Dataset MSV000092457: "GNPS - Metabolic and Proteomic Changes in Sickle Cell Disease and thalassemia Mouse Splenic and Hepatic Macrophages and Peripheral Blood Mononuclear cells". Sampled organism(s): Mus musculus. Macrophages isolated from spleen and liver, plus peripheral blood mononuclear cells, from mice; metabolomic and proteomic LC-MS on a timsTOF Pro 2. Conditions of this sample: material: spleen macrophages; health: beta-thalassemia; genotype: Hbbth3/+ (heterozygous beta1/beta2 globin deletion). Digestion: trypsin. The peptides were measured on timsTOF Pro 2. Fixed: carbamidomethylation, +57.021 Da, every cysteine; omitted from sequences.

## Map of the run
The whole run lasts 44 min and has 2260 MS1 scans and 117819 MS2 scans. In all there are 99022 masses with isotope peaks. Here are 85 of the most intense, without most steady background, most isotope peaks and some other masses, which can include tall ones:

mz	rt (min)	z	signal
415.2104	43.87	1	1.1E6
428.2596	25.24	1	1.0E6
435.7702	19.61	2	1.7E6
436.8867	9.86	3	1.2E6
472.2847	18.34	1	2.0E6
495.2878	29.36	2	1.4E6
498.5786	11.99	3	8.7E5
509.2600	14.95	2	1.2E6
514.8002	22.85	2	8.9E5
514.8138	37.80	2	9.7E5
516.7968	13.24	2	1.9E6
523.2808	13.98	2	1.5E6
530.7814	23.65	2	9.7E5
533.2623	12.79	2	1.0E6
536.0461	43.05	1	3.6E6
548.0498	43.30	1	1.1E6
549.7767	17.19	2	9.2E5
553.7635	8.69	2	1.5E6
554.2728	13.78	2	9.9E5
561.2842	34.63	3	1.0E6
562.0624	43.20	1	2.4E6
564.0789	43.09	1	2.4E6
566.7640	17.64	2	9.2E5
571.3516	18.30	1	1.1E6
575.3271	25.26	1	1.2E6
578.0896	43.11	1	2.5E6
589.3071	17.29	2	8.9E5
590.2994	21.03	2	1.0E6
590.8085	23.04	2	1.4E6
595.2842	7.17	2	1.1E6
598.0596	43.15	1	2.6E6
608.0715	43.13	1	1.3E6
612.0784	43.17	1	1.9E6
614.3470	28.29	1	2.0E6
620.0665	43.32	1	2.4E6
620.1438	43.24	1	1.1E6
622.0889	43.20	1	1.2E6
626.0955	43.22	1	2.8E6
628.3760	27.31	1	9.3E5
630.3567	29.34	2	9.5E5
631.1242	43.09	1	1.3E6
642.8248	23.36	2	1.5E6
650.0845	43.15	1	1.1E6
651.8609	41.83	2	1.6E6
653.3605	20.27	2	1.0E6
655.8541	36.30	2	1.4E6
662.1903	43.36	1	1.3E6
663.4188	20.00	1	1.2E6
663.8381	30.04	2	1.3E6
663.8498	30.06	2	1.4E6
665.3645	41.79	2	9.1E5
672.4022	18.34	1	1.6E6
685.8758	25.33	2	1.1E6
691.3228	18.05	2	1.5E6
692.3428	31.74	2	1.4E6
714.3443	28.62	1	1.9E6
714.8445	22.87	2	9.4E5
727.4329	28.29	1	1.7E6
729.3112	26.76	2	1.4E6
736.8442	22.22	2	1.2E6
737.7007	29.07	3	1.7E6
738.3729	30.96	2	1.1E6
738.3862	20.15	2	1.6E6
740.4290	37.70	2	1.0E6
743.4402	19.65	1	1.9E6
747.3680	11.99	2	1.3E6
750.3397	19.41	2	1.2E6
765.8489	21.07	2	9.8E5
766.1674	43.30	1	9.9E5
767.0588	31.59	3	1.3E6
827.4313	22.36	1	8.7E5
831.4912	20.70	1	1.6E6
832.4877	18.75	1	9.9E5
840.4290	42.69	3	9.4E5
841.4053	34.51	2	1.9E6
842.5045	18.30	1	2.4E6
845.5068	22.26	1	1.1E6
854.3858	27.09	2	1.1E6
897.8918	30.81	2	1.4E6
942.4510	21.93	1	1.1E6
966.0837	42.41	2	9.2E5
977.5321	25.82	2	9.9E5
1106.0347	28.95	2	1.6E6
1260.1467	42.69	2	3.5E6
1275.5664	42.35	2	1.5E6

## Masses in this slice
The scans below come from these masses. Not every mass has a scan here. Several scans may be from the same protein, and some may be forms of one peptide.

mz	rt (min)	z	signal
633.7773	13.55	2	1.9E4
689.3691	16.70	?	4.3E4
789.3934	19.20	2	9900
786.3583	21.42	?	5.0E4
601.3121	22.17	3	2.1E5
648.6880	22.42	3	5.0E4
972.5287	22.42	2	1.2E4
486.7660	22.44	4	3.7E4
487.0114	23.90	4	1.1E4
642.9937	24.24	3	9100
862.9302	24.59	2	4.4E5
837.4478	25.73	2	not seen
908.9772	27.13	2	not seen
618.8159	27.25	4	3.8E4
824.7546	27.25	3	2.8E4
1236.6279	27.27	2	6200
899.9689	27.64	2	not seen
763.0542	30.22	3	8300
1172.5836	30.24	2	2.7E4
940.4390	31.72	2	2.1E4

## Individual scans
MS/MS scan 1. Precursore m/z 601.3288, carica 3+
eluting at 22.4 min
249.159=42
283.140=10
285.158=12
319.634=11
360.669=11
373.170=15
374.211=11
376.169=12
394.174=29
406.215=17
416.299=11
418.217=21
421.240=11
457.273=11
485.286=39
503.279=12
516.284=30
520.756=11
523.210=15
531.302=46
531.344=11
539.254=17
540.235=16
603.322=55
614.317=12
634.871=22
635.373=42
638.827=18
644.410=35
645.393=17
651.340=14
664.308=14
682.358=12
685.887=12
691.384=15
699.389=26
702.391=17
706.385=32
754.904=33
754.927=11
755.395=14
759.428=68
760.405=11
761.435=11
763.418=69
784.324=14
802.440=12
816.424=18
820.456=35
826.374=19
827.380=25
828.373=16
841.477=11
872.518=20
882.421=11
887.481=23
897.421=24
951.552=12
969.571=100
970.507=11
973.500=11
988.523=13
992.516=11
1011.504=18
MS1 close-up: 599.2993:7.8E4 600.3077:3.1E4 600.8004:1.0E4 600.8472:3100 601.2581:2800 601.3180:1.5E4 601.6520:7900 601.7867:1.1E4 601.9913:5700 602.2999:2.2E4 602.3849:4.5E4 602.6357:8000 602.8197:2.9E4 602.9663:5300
Fragment matches: 969.571: y8+ | 763.418: y13++ | 759.428: y6+ | 249.159: a2+ | 485.286: y8++ | 644.410: y5+ | 754.904: y13-NH3++ | 699.389: y12++ | 634.871: y11++ | 872.518: y7+ | 951.552: y8-H2O+ | 416.299: y3+
ID: YLQENGKPLDEVLRK
Conf.: 99%
Other candidates: -

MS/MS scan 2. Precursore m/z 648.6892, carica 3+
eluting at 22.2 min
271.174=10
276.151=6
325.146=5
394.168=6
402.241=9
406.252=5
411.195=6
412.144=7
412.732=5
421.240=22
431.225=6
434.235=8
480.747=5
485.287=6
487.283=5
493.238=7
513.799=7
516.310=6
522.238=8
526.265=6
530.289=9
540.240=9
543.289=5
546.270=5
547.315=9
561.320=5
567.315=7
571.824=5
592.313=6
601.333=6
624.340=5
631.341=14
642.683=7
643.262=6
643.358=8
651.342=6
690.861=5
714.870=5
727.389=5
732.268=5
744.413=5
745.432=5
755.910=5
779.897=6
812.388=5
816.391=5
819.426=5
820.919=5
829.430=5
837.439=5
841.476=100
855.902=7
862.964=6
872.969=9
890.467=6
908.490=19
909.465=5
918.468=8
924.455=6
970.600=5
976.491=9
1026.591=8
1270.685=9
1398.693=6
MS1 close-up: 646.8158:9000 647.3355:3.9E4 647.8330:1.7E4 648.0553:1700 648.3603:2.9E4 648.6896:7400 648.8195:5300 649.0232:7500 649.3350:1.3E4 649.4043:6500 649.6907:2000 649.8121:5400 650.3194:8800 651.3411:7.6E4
Fragment matches: 841.476: y7+ | 421.240: y7++ | 908.490: y16++ | 631.341: y5+ | 271.174: b3+ | 530.289: b5-NH3+ | 547.315: b5+ | 872.969: y15++ | 434.235: b4+ | 918.468: b8+ | 1026.591: y9+ | 642.683: precursor-H2O+++ | 513.799: y9++ | 516.310: y4+ | 592.313: b11-NH3++ | 890.467: a8+ | 485.287: y8++ | 690.861: y12-NH3++ | 543.289: b10-H2O++ | 714.870: b13++ | 727.389: y6-NH3+ | 744.413: y6+ | 837.439: y14++ | 755.910: y13++ | 412.732: y7-NH3++
ID: KAAYLQENGKPLDEVLR
Conf.: 99%
Other candidates: -

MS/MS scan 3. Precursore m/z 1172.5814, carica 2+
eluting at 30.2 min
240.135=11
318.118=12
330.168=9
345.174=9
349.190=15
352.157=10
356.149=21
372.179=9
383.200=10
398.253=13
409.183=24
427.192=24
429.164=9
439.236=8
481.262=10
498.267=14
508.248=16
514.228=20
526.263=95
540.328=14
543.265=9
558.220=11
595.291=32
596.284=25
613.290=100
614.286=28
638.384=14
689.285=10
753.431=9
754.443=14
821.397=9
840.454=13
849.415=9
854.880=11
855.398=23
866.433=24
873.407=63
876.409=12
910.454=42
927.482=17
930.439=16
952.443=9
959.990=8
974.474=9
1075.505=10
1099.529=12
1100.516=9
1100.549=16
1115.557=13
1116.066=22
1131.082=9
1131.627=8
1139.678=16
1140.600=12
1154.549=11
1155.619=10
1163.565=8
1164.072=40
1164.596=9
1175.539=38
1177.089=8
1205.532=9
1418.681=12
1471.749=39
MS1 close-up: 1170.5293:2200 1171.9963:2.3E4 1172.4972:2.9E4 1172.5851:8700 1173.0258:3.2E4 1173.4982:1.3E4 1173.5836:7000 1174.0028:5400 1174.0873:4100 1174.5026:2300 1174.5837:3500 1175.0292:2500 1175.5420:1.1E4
Fragment matches: 613.290: b8+ | 526.263: b7+ | 873.407: b10+ | 910.454: y9-NH3+ | 1164.072: precursor-NH3++ | 1471.749: y14+ | 595.291: b8-H2O+ | 427.192: b6+ | 866.433: y16++ | 409.183: b6-H2O+ | 855.398: b10-H2O+ | 1116.066: y22++ M+1 | 927.482: y9+ | 508.248: b7-H2O+ | 498.267: a7+ | 1115.557: y22++ | 840.454: y8+ | 1140.600: y11+ | 1099.529: b23++ | 345.174: int SAVS | 952.443: b11-H2O+ | 753.431: y7+ | 1163.565: precursor-H2O++
ID: GGPGSAVSPYPSFNVSSDVAALHK
Conf.: 90%
Other candidates: -

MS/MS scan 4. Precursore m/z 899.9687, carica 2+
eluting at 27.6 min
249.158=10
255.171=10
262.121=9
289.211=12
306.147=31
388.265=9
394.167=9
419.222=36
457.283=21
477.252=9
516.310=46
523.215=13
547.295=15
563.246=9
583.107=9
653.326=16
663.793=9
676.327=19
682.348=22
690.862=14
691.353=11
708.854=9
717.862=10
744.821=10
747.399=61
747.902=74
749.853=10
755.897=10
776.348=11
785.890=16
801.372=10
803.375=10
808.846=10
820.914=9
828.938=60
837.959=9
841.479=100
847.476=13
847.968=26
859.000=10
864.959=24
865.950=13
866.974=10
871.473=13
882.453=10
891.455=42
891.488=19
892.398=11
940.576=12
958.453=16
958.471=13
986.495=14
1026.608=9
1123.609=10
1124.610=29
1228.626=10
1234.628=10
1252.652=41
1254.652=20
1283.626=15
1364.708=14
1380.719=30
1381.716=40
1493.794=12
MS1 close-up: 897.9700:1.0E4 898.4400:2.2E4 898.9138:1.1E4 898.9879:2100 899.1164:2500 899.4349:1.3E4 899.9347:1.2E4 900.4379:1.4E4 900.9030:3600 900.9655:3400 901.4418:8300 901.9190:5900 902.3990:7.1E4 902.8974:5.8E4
Compared with scan 2, the neutral mass is about 145.12 Da lighter. Shared peaks include scan 2's y4+, y7+ and y9+.
Fragment matches: 841.479: y7+ | 747.902: y13++ M+1 | 747.399: y13++ | 828.938: y14++ | 516.310: y4+ | 891.455: precursor-NH3++ | 1252.652: y11+ | 1381.716: y12+ M+1 | 419.222: b4+ | 306.147: b3+ | 1380.719: y12+ | 682.348: y12-NH3++ | 676.327: b6+ | 547.295: b5+ | 1283.626: b12+ | 690.862: y12++ | 958.471: b9+ | 1493.794: y13+ | 1234.628: y11-H2O+ | 1123.609: y10+ | 1026.608: y9+
ID: AAYLQEN[Ammonia-loss]GKPLDEVLR
Conf.: 90%
Other candidates: -

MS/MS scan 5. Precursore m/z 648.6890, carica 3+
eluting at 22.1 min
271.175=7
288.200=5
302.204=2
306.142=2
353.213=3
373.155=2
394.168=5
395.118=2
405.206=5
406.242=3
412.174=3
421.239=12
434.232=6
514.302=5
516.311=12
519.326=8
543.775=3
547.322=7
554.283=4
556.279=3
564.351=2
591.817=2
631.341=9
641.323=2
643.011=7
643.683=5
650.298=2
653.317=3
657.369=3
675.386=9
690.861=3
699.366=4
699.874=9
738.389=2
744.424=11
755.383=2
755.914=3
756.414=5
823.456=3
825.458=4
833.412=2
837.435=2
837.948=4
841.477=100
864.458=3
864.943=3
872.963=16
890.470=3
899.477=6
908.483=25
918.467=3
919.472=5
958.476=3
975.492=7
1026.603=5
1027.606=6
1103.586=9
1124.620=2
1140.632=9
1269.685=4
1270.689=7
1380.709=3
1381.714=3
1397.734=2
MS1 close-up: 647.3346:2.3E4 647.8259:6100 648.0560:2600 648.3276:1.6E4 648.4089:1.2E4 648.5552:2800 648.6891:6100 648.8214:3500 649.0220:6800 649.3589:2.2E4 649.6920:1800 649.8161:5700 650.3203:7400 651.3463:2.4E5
The same precursor as scan 2 and at about the same time. Shared peaks include scan 2's y6+, y7+, y7++, y9+, y13++, y14++, y15++ and y16++.
Fragment matches: 841.477: y7+ | 908.483: y16++ | 872.963: y15++ | 421.239: y7++ | 516.311: y4+ | 744.424: y6+ | 631.341: y5+ | 1140.632: y10+ | 1103.586: b10+ | 675.386: b6+ | 519.326: a5+ | 271.175: b3+ | 547.322: b5+ | 643.011: precursor-NH3+++ | 975.492: b9+ | 899.477: y16-H2O++ | 1027.606: y9+ M+1 | 434.232: b4+ | 288.200: y2+ | 1026.603: y9+ | 554.283: int PLDEV | 699.366: y12++ | 1269.685: y11+ | 958.476: b9-NH3+ | 690.861: y12-NH3++ | 890.470: a8+ | 1381.714: y12-NH3+ M+1 | 755.914: y13++ | 406.242: a4+ | 823.456: y7-H2O+ | 864.458: y15-NH3++ | 657.369: b12++ | 918.467: b8+ | 1380.709: y12-NH3+ | 543.775: b10-NH3++ | 591.817: b11-H2O++ | 306.142: int AAY | 837.435: y14++ | 1397.734: y12+
ID: KAAYLQENGKPLDEVLR
Conf.: 99%
Other candidates: -

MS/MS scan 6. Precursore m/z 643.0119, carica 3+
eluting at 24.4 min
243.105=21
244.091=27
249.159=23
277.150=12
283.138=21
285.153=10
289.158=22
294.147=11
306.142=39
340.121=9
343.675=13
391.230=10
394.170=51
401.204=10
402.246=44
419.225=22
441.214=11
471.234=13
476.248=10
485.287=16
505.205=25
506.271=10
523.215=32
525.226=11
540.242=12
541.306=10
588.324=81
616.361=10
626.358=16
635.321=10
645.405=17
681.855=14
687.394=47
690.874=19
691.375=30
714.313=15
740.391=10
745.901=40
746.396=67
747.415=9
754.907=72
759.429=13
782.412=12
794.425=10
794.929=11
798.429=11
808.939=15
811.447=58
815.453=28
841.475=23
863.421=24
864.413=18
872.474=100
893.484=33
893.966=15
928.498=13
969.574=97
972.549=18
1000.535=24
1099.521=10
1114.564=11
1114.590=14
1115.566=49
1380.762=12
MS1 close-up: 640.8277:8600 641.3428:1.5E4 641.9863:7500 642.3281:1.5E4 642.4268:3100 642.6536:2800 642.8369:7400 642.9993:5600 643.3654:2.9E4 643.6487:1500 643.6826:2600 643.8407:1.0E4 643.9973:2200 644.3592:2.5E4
Fragment matches: 969.574: y8+ | 754.907: y13++ | 746.396: y13-NH3++ | 811.447: y14++ | 745.901: y13-H2O++ | 306.142: b3+ | 691.375: y12++ M+1 | 419.225: b4+ | 283.138: int N[Ammonia-loss]GK | 690.874: y12++ | 626.358: y11++ | 485.287: y8++ | 928.498: y16++ | 759.429: y6+ | 1380.762: y12+ | 391.230: a4+ | 476.248: int AYLQ
ID: AAYLQEN[Ammonia-loss]GKPLDEVLRK
Conf.: 40%
Other candidates: -

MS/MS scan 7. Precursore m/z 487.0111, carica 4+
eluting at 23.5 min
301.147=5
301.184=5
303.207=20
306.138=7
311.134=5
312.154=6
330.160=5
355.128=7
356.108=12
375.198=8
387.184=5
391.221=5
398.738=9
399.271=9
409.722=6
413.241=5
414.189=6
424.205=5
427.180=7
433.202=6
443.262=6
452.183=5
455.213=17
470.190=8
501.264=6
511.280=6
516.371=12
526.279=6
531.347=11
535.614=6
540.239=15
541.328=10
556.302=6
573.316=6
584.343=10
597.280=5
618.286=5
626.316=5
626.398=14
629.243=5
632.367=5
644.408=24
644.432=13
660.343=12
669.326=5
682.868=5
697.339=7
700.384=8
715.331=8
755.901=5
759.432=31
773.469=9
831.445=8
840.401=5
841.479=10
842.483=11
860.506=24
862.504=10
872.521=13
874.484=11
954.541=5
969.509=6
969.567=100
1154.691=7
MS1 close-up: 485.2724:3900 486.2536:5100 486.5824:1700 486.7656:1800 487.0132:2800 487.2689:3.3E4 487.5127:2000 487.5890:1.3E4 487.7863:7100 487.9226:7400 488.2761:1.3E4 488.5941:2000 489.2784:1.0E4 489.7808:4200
Against scan 1, the neutral mass is about 143.05 Da heavier. The peaks in common include that scan's y5+, y6+, y7+ and y8+.
Fragment matches: 969.567: y8+ | 759.432: y6+ | 644.408: y5+ | 455.213: int PLDE | 626.398: y5-H2O+ | 872.521: y7+ | 399.271: y3-NH3+ | 1154.691: y10+
ID: AAYLQEN[Deamidated]GKPLDEVLRK
Conf.: 70%
Other candidates: AAYLQ[Deamidated]ENGKPLDEVLRK (5%)

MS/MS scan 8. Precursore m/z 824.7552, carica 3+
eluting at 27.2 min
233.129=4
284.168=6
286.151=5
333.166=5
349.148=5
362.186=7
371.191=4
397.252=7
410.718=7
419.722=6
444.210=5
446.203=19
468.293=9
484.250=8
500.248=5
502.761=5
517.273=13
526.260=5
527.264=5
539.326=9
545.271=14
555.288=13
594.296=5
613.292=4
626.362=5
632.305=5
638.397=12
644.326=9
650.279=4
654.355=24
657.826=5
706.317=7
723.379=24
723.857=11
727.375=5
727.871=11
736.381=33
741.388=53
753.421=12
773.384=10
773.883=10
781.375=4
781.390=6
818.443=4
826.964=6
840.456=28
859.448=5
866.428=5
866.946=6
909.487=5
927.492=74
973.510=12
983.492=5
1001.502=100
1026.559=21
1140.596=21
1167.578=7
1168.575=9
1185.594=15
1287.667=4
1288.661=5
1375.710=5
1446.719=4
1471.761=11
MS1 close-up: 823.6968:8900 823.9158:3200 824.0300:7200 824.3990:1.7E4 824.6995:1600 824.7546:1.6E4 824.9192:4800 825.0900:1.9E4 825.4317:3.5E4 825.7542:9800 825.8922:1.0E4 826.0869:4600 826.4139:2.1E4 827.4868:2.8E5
Against scan 3, this peptide measures about 128.10 Da heavier. Recurring here: that scan's y7+, y8+, y9+, y11+, y14+ and y16++. Moved by the same mass: that scan's b6+ to 555.288 (b7+ here), b7+ to 654.355 (b8+ here), b8+ to 741.388 (b9+ here), b10+ to 1001.502 (b11+ here).
Fragment matches: 1001.502: b11+ | 927.492: y9+ | 741.388: b9+ | 736.381: y14++ | 840.456: y8+ | 723.379: b9-H2O+ | 654.355: b8+ | 1140.596: y11+ | 1026.559: y10+ | 446.203: int PSFN | 1185.594: b13+ | 545.271: int PSFNV | 555.288: b7+ | 973.510: a11+ | 753.421: y7+ | 638.397: y6+ | 723.857: b15++ | 727.871: y14-NH3++ | 1471.761: y14+ | 773.883: b16++ M+1 | 773.384: b16++ | 1168.575: b13-NH3+ | 644.326: y12++ | 468.293: y4+ | 539.326: y5+ | 484.250: b6+ | 362.186: b9-H2O++ | 706.317: int PYPSFN | 410.718: b10-H2O++ | 397.252: y3+ | 1167.578: b13-H2O+ | 284.168: y2+ | 419.722: b10++ | 909.487: y9-H2O+ | 657.826: b14-H2O++ | 727.375: y14-H2O++ | 632.305: int PSFNVS | 983.492: b11-H2O+ | 1288.661: y12+ M+1 | 866.428: y16++ | 626.362: a8+ | 349.148: int SFN | 1446.719: b15+ | 1287.667: y12+ | 371.191: b9++
ID: KGGPGSAVSPYPSFNVSSDVAALHK
Conf.: 99%
Other candidates: -

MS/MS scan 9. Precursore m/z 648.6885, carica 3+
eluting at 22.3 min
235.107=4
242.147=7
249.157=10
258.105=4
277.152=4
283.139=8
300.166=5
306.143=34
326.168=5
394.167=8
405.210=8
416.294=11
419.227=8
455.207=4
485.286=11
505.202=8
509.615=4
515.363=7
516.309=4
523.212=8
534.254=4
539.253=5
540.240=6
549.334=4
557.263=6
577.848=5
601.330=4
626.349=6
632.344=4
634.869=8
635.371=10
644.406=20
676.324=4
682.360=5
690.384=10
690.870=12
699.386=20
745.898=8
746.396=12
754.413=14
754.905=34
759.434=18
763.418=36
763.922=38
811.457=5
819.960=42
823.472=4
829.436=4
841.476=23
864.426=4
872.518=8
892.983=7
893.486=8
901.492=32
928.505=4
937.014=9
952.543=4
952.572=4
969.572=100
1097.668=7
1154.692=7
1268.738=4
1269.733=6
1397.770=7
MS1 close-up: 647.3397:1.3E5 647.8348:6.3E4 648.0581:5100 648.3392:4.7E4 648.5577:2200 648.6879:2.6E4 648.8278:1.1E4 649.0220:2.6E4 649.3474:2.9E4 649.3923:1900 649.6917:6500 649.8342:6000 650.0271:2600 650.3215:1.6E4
Compared with scan 1, this peptide measures about 142.08 Da heavier. Recurring here: that scan's y5+, y6+, y7+, y8+, y8++, y11++, y12++ and y13++.
Fragment matches: 969.572: y8+ | 819.960: y14++ | 763.922: y13++ M+1 | 763.418: y13++ | 306.143: b3+ | 754.905: y13-NH3++ | 901.492: y15++ | 699.386: y12++ | 644.406: y5+ | 759.434: y6+ | 754.413: y13-H2O++ | 690.870: y12-NH3++ | 416.294: y3+ | 485.286: y8++ | 690.384: y12-H2O++ | 249.157: int YL-CO | 635.371: y11++ M+1 | 937.014: y16++ | 634.869: y11++ | 872.518: y7+ | 419.227: b4+ | 893.486: y15-NH3++ M+1 | 405.210: int YLQ | 1154.692: y10+ | 515.363: y4+ | 242.147: int LQ | 1397.770: y12+ | 1097.668: y9+ | 892.983: y15-NH3++ | 1269.733: y11+ M+1 | 626.349: y11-NH3++ | 326.168: int PLD | 811.457: y14-NH3++ | 300.166: int NGK | 577.848: y10++ | 601.330: y15+++ | 1268.738: y11+ | 534.254: int YLQE | 235.107: int AY | 277.152: int YL | 676.324: b6+ | 549.334: y9++ | 928.505: y16-NH3++ | 952.543: y8-NH3+
ID: AAYLQENGKPLDEVLRK
Conf.: 99%
Other candidates: -

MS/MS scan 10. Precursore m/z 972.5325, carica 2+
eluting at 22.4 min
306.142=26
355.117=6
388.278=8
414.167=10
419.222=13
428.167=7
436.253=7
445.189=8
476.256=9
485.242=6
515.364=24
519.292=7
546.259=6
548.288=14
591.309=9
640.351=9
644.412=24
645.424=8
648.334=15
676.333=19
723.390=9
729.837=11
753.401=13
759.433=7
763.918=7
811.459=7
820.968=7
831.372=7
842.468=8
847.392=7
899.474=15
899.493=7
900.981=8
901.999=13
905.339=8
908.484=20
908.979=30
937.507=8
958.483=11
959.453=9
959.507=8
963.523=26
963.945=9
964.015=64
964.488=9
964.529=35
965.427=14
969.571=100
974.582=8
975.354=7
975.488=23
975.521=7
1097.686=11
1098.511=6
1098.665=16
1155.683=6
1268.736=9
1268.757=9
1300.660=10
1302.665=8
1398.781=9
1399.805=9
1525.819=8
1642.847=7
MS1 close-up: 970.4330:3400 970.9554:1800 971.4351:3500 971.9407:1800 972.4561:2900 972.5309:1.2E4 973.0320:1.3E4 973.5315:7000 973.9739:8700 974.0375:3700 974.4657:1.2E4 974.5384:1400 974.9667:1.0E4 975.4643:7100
The same neutral mass as scan 9, at another charge and at about the same time. Recurring here: that scan's b4+, b6+, y4+, y5+, y6+, y8+, y9+ and y11+.
Fragment matches: 969.571: y8+ | 964.015: precursor-NH3++ | 306.142: b3+ | 963.523: precursor-H2O++ | 515.364: y4+ | 644.412: y5+ | 975.488: b9+ | 676.333: b6+ | 648.334: a6+ | 899.474: b16++ | 419.222: b4+ | 1097.686: y9+ | 1300.660: b12+ | 1268.736: y11+ | 1525.819: y13+ | 847.392: b8+ | 759.433: y6+ | 811.459: y14-NH3++
ID: AAYLQENGKPLDEVLRK
Conf.: 99%
Other candidates: -

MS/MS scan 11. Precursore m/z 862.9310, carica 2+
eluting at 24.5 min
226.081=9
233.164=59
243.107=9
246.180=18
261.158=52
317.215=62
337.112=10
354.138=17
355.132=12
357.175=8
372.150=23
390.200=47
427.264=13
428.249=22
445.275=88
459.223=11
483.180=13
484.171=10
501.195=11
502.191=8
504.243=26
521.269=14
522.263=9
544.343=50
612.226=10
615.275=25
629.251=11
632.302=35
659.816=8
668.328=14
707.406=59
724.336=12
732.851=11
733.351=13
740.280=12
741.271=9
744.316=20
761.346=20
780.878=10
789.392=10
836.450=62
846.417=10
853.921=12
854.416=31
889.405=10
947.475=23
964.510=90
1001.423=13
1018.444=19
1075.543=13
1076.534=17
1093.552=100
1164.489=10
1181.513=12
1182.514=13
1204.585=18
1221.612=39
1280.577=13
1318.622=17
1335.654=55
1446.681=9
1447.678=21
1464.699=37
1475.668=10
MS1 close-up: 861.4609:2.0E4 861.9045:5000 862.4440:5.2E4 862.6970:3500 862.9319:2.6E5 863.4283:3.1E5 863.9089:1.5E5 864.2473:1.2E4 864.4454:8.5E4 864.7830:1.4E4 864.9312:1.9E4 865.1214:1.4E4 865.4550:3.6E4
Fragment matches: 1093.552: y9+ | 964.510: y8+ | 445.275: y4+ | 317.215: y3+ | 836.450: y7+ | 707.406: y6+ | 233.164: a2+ | 1335.654: y11+ | 261.158: b2+ | 544.343: y5+ | 390.200: b3+ | 1221.612: y10+ | 1464.699: y12+ | 632.302: b5+ | 854.416: precursor-NH3++ | 504.243: b4+ | 615.275: b5-NH3+ | 372.150: int ENQ | 947.475: y8-NH3+ | 428.249: y4-NH3+ | 1447.678: y12-NH3+ | 761.346: b6+ | 744.316: b6-NH3+ | 1018.444: b8+ | 1204.585: y10-NH3+ | 246.180: y2+ | 1076.534: y9-NH3+ | 354.138: int ENQ-H2O | 1318.622: y11-NH3+ | 668.328: y11++ | 1075.543: y9-H2O+ | 1280.577: b10+ | 427.264: y4-H2O+ | 1001.423: b8-NH3+ | 1182.514: b9+ M+1 | 733.351: a6+ | 724.336: y12-NH3++ | 1181.513: b9+ | 853.921: precursor-H2O++ | 501.195: int ENQE | 732.851: y12++ | 1164.489: b9-NH3+ | 889.405: b7+ | 789.392: y13++ | 780.878: y13-NH3++ | 243.107: int NQ | 1446.681: y12-H2O+ | 659.816: y11-NH3++ | 357.175: int LEN
ID: FLENQEQEYVQAVK
Conf.: 99%
Other candidates: -

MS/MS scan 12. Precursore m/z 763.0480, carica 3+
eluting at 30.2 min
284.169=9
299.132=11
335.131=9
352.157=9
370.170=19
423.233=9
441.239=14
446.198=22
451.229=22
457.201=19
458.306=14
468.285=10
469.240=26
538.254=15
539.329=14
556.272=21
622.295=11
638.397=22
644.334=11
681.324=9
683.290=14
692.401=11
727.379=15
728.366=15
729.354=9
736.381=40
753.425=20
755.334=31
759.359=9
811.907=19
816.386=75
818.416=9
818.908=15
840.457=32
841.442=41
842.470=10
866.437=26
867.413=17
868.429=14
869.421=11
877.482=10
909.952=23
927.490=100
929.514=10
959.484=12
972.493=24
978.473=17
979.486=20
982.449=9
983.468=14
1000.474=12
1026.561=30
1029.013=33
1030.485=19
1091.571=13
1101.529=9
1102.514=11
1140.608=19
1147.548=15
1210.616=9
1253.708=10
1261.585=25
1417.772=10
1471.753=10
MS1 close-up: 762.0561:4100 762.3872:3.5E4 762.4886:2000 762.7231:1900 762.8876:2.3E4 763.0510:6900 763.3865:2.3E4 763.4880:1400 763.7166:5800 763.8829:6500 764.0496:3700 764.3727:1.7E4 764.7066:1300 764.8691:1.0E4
Against scan 3, this peptide measures about 57.03 Da lighter. Shared peaks include scan 3's y7+, y8+, y9+, y11+, y14+ and y16++. Shifted by that mass: scan 3's b6+ to 370.170 (b5+ here), b7+ to 469.240 (b6+ here), b8+ to 556.272 (b7+ here), b10+ to 816.386 (b9+ here).
Fragment matches: 927.490: y9+ | 816.386: b9+ | 736.381: y14++ | 840.457: y8+ | 1026.561: y10+ | 866.437: y16++ | 469.240: b6+ | 1261.585: b13+ | 909.952: y17++ | 451.229: b6-H2O+ | 638.397: y6+ | 556.272: b7+ | 753.425: y7+ | 1140.608: y11+ | 370.170: b5+ | 1147.548: b12+ | 727.379: y14-H2O++ | 538.254: b7-H2O+ | 539.329: y5+ | 959.484: y18++ | 1000.474: b11+ | 644.334: y12++ | 299.132: b4+ | 1471.753: y14+ | 284.169: y2+ | 352.157: b5-H2O+
ID: GPGSAVSPYPSFNVSSDVAALHK
Conf.: 98%
Other candidates: -

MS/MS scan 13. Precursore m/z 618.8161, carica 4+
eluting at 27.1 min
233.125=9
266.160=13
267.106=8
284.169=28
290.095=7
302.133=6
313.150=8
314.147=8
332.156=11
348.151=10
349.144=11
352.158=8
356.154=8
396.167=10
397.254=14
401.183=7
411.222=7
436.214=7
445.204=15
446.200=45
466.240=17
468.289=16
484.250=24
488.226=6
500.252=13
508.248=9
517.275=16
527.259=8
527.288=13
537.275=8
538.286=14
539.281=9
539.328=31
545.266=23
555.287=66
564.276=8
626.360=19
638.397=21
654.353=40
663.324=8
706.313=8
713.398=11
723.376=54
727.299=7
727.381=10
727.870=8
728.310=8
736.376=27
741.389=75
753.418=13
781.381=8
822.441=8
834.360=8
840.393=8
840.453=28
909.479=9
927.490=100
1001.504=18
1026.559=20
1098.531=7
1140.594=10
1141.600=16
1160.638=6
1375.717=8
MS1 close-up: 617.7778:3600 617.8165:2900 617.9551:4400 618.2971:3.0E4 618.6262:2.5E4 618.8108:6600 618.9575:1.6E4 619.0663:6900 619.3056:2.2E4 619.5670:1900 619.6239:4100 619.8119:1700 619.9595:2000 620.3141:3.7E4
The same neutral mass as scan 8, in a different charge state and at about the same time. Recurring here: scan 8's y5+, y6+, y7+, y8+, y9+, y10+, y11+ and y14++.
Fragment matches: 927.490: y9+ | 741.389: b9+ | 555.287: b7+ | 723.376: b9-H2O+ | 446.200: int PSFN | 654.353: b8+ | 539.328: y5+ | 840.453: y8+ | 284.169: y2+ | 736.376: y14++ | 484.250: b6+ | 545.266: int PSFNV | 638.397: y6+ | 1026.559: y10+ | 626.360: a8+ | 1001.504: b11+ | 466.240: b6-H2O+ | 468.289: y4+ | 445.204: int SPYP | 397.254: y3+ | 753.418: y7+ | 266.160: y2-H2O+ | 527.288: a7+ | 727.381: y14-H2O++ | 1140.594: y11+ | 909.479: y9-H2O+ | 537.275: b7-H2O+ | 822.441: y8-H2O+ | 727.870: y14-NH3++ | 706.313: int PYPSFN | 313.150: int PGSA | 290.095: int SSD | 302.133: int SDV
ID: KGGPGSAVSPYPSFNVSSDVAALHK
Conf.: 99%
Other candidates: -

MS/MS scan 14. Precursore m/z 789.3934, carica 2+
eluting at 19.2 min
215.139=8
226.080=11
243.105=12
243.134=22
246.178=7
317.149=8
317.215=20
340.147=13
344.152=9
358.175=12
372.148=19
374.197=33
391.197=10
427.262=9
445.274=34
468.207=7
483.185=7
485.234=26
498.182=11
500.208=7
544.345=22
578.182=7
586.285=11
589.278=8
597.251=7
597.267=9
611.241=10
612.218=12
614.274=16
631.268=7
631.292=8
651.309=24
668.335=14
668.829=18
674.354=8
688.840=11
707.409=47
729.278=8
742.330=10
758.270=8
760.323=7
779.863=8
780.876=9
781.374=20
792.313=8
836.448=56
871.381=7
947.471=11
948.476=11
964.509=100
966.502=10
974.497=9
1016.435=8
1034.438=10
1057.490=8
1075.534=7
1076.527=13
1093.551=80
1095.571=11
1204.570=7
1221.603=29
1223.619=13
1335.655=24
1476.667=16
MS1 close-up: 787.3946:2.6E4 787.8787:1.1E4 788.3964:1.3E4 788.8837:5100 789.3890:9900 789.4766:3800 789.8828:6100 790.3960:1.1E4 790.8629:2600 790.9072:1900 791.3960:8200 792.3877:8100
Relative to scan 11, the neutral mass is about 147.08 Da lighter. Recurring here: scan 11's y5+, y6+, y7+, y8+, y9+, y10+, y11+ and y11++. Shifted by that mass: that scan's b5+ to 485.234 (b4+ here), b6+ to 614.274 (b5+ here), b7+ to 742.330 (b6+ here), b8+ to 871.381 (b7+ here), b9+ to 1034.438 (b8+ here).
Fragment matches: 964.509: y8+ | 1093.551: y9+ | 836.448: y7+ | 707.409: y6+ | 445.274: y4+ | 1221.603: y10+ | 485.234: b4+ | 1335.655: y11+ | 544.345: y5+ | 243.134: b2+ | 317.215: y3+ | 372.148: int ENQ | 614.274: b5+ | 668.335: y11++ | 1076.527: y9-NH3+ | 340.147: b3-NH3+ | 586.285: a5+ | 948.476: y8-NH3+ M+1 | 947.471: y8-NH3+ | 742.330: b6+ | 1034.438: b8+ | 391.197: int YVQ | 780.876: precursor-NH3++ | 427.262: y4-H2O+ | 1016.435: b8-H2O+ | 215.139: a2+ | 468.207: b4-NH3+ | 246.178: y2+ | 871.381: b7+ | 1075.534: y9-H2O+ | 1204.570: y10-NH3+ | 500.208: int NQEQ | 597.251: b5-NH3+
ID: LENQEQEYVQAVK
Conf.: 99%
Other candidates: -

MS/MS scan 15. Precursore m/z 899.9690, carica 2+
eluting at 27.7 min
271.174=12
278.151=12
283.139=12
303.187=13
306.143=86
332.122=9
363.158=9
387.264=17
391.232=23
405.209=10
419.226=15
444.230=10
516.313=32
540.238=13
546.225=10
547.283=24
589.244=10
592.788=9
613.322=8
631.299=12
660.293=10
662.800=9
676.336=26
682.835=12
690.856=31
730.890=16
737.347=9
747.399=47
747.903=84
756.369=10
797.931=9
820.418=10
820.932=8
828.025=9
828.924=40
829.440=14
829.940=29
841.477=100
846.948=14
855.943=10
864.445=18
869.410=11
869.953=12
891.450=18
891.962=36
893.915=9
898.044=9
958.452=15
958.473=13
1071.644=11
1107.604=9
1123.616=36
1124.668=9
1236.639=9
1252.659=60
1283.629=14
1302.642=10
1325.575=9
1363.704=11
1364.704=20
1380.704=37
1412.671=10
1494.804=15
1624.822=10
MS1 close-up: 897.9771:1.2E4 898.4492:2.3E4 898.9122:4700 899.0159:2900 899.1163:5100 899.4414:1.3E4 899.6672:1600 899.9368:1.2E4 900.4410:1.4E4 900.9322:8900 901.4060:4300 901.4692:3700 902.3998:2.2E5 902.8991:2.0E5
Same precursor as scan 4 and at about the same time. Recurring here: scan 4's y4+, y7+, y10+, y11+, y12+, y12++, y13++ and y14++.
Fragment matches: 841.477: y7+ | 306.143: b3+ | 747.903: y13++ M+1 | 1252.659: y11+ | 747.399: y13++ | 828.924: y14++ | 1380.704: y12+ | 1123.616: y10+ | 516.313: y4+ | 690.856: y12++ | 676.336: b6+ | 547.283: b5+ | 391.232: a4+ | 891.450: precursor-NH3++ | 864.445: y15++ | 387.264: y3+ | 419.226: b4+ | 1283.629: b12+ | 958.473: b9+ | 283.139: int N[Ammonia-loss]GK | 271.174: y2-NH3+ | 278.151: a3+ | 1363.704: y12-NH3+ | 1624.822: b15+ | 820.418: y14-NH3++ | 855.943: y15-NH3++ | 1412.671: b13+ | 756.369: b14++ | 613.322: y5-H2O+
ID: AAYLQEN[Ammonia-loss]GKPLDEVLR
Conf.: 75%
Other candidates: -

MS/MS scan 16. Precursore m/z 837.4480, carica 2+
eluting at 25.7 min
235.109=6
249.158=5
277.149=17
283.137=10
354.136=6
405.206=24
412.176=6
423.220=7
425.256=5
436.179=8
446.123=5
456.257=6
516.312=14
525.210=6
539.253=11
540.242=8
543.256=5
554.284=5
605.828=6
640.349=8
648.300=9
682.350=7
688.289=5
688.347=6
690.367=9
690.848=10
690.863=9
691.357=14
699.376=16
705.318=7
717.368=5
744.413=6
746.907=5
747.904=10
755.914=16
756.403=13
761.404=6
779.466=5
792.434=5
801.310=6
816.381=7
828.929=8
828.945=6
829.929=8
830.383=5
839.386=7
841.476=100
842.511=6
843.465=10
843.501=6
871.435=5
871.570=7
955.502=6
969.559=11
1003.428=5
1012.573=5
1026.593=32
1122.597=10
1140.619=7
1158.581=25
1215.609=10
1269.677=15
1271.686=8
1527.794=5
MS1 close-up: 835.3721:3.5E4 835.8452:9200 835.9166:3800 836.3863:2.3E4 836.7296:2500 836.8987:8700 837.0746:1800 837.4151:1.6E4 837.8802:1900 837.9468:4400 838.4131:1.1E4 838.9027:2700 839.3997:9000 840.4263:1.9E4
Against scan 5, this peptide measures about 270.16 Da lighter. Shared peaks include that scan's y4+, y6+, y7+, y9+, y10+, y11+, y12++ and y13++. Shifted by that mass: scan 5's b8+ to 648.300 (b5+ here), b9+ to 705.318 (b6+ here).
Fragment matches: 841.476: y7+ | 1026.593: y9+ | 1158.581: b10+ | 405.206: b3+ | 277.149: b2+ | 755.914: y13++ | 699.376: y12++ | 1269.677: y11+ | 516.312: y4+ | 969.559: y8+ | 690.863: y12-NH3++ | 648.300: b5+ | 690.367: y12-H2O++ | 828.929: precursor-NH3++ | 816.381: b7-NH3+ | 1140.619: y10+ | 705.318: b6+ | 744.413: y6+ | 249.158: a2+ | 688.289: b6-NH3+ | 746.907: y13-H2O++ | 554.284: int PLDEV
ID: YLQENGKPLDEVLR
Conf.: 99%
Other candidates: -

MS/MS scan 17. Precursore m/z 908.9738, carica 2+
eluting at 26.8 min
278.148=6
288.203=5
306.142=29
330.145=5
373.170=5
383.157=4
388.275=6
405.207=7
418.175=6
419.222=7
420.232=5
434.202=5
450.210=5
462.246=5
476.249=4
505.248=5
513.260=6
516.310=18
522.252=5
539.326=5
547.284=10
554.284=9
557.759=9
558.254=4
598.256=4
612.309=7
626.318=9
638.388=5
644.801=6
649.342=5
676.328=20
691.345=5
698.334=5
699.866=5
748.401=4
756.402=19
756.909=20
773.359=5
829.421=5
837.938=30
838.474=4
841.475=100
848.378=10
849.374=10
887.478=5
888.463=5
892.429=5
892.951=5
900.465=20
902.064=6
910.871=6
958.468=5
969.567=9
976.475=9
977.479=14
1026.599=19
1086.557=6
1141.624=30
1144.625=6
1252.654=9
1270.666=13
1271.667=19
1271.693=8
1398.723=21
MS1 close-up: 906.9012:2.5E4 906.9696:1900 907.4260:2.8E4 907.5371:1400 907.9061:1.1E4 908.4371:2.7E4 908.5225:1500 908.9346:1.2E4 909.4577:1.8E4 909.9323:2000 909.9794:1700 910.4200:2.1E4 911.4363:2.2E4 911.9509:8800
Against scan 4, the neutral mass is about 18.01 Da heavier. Recurring here: scan 4's b3+, b4+, b5+, b6+, y4+, y7+ and y9+. Moved by the same mass, divided by the ion's charge: that scan's b9+ to 976.475, y10+ to 1141.624, y11+ to 1270.666, y12+ to 1398.723, y12++ to 699.866.
Fragment matches: 841.475: y7+ | 1141.624: y10+ | 837.938: y14++ | 306.142: b3+ | 1398.723: y12+ | 756.909: y13++ M+1 | 900.465: precursor-NH3++ | 676.328: b6+ | 1026.599: y9+ | 1271.667: y11+ M+1 | 756.402: y13++ | 516.310: y4+ | 1270.666: y11+ | 849.374: b8+ M+1 | 848.378: b8+ | 547.284: b5+ | 1252.654: y11-H2O+ | 969.567: y8+ | 976.475: b9+ | 554.284: int PLDEV | 419.222: b4+ | 278.148: a3+ | 958.468: b9-H2O+ | 288.203: y2+ | 691.345: y12-NH3++ | 773.359: b7-H2O+ | 829.421: y14-NH3++ | 699.866: y12++ | 476.249: int AYLQ
ID: AAYLQEN[Deamidated]GKPLDEVLR
Conf.: 99%
Other candidates: -

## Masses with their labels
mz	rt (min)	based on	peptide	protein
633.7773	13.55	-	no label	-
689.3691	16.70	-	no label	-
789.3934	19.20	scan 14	LENQEQEYVQAVK	Anxa1
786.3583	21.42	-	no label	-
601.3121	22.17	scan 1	YLQENGKPLDEVLRK	Anxa1
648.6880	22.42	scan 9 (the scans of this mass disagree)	AAYLQENGKPLDEVLRK	Anxa1
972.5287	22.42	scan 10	AAYLQENGKPLDEVLRK	Anxa1
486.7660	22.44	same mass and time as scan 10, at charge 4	AAYLQENGKPLDEVLRK	Anxa1
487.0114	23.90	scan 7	AAYLQEN[Deamidated]GKPLDEVLRK (uncertain)	Anxa1, if the peptide is right
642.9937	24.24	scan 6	AAYLQEN[Ammonia-loss]GKPLDEVLRK (only a guess)	Anxa1, if the peptide is right
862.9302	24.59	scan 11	FLENQEQEYVQAVK	Anxa1
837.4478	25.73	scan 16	YLQENGKPLDEVLR	Anxa1
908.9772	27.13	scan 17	AAYLQEN[Deamidated]GKPLDEVLR	Anxa1
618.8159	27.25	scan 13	KGGPGSAVSPYPSFNVSSDVAALHK	Anxa1
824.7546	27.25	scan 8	KGGPGSAVSPYPSFNVSSDVAALHK	Anxa1
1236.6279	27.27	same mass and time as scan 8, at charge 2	KGGPGSAVSPYPSFNVSSDVAALHK	Anxa1
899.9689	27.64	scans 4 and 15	AAYLQEN[Ammonia-loss]GKPLDEVLR	Anxa1
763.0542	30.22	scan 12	GPGSAVSPYPSFNVSSDVAALHK	Anxa1
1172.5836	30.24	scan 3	GGPGSAVSPYPSFNVSSDVAALHK	Anxa1
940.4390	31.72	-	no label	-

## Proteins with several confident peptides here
- Scans 1, 2, 3, 4, 5, 8, 9, 10, 11, 12, 13, 14, 16 and 17: 10 peptides of Annexin A1 (Anxa1, P10107). These scans cover residues 13-26, 29-53 and 81-98 of its 346 residues. Scans 6, 7 and 15 may belong here too.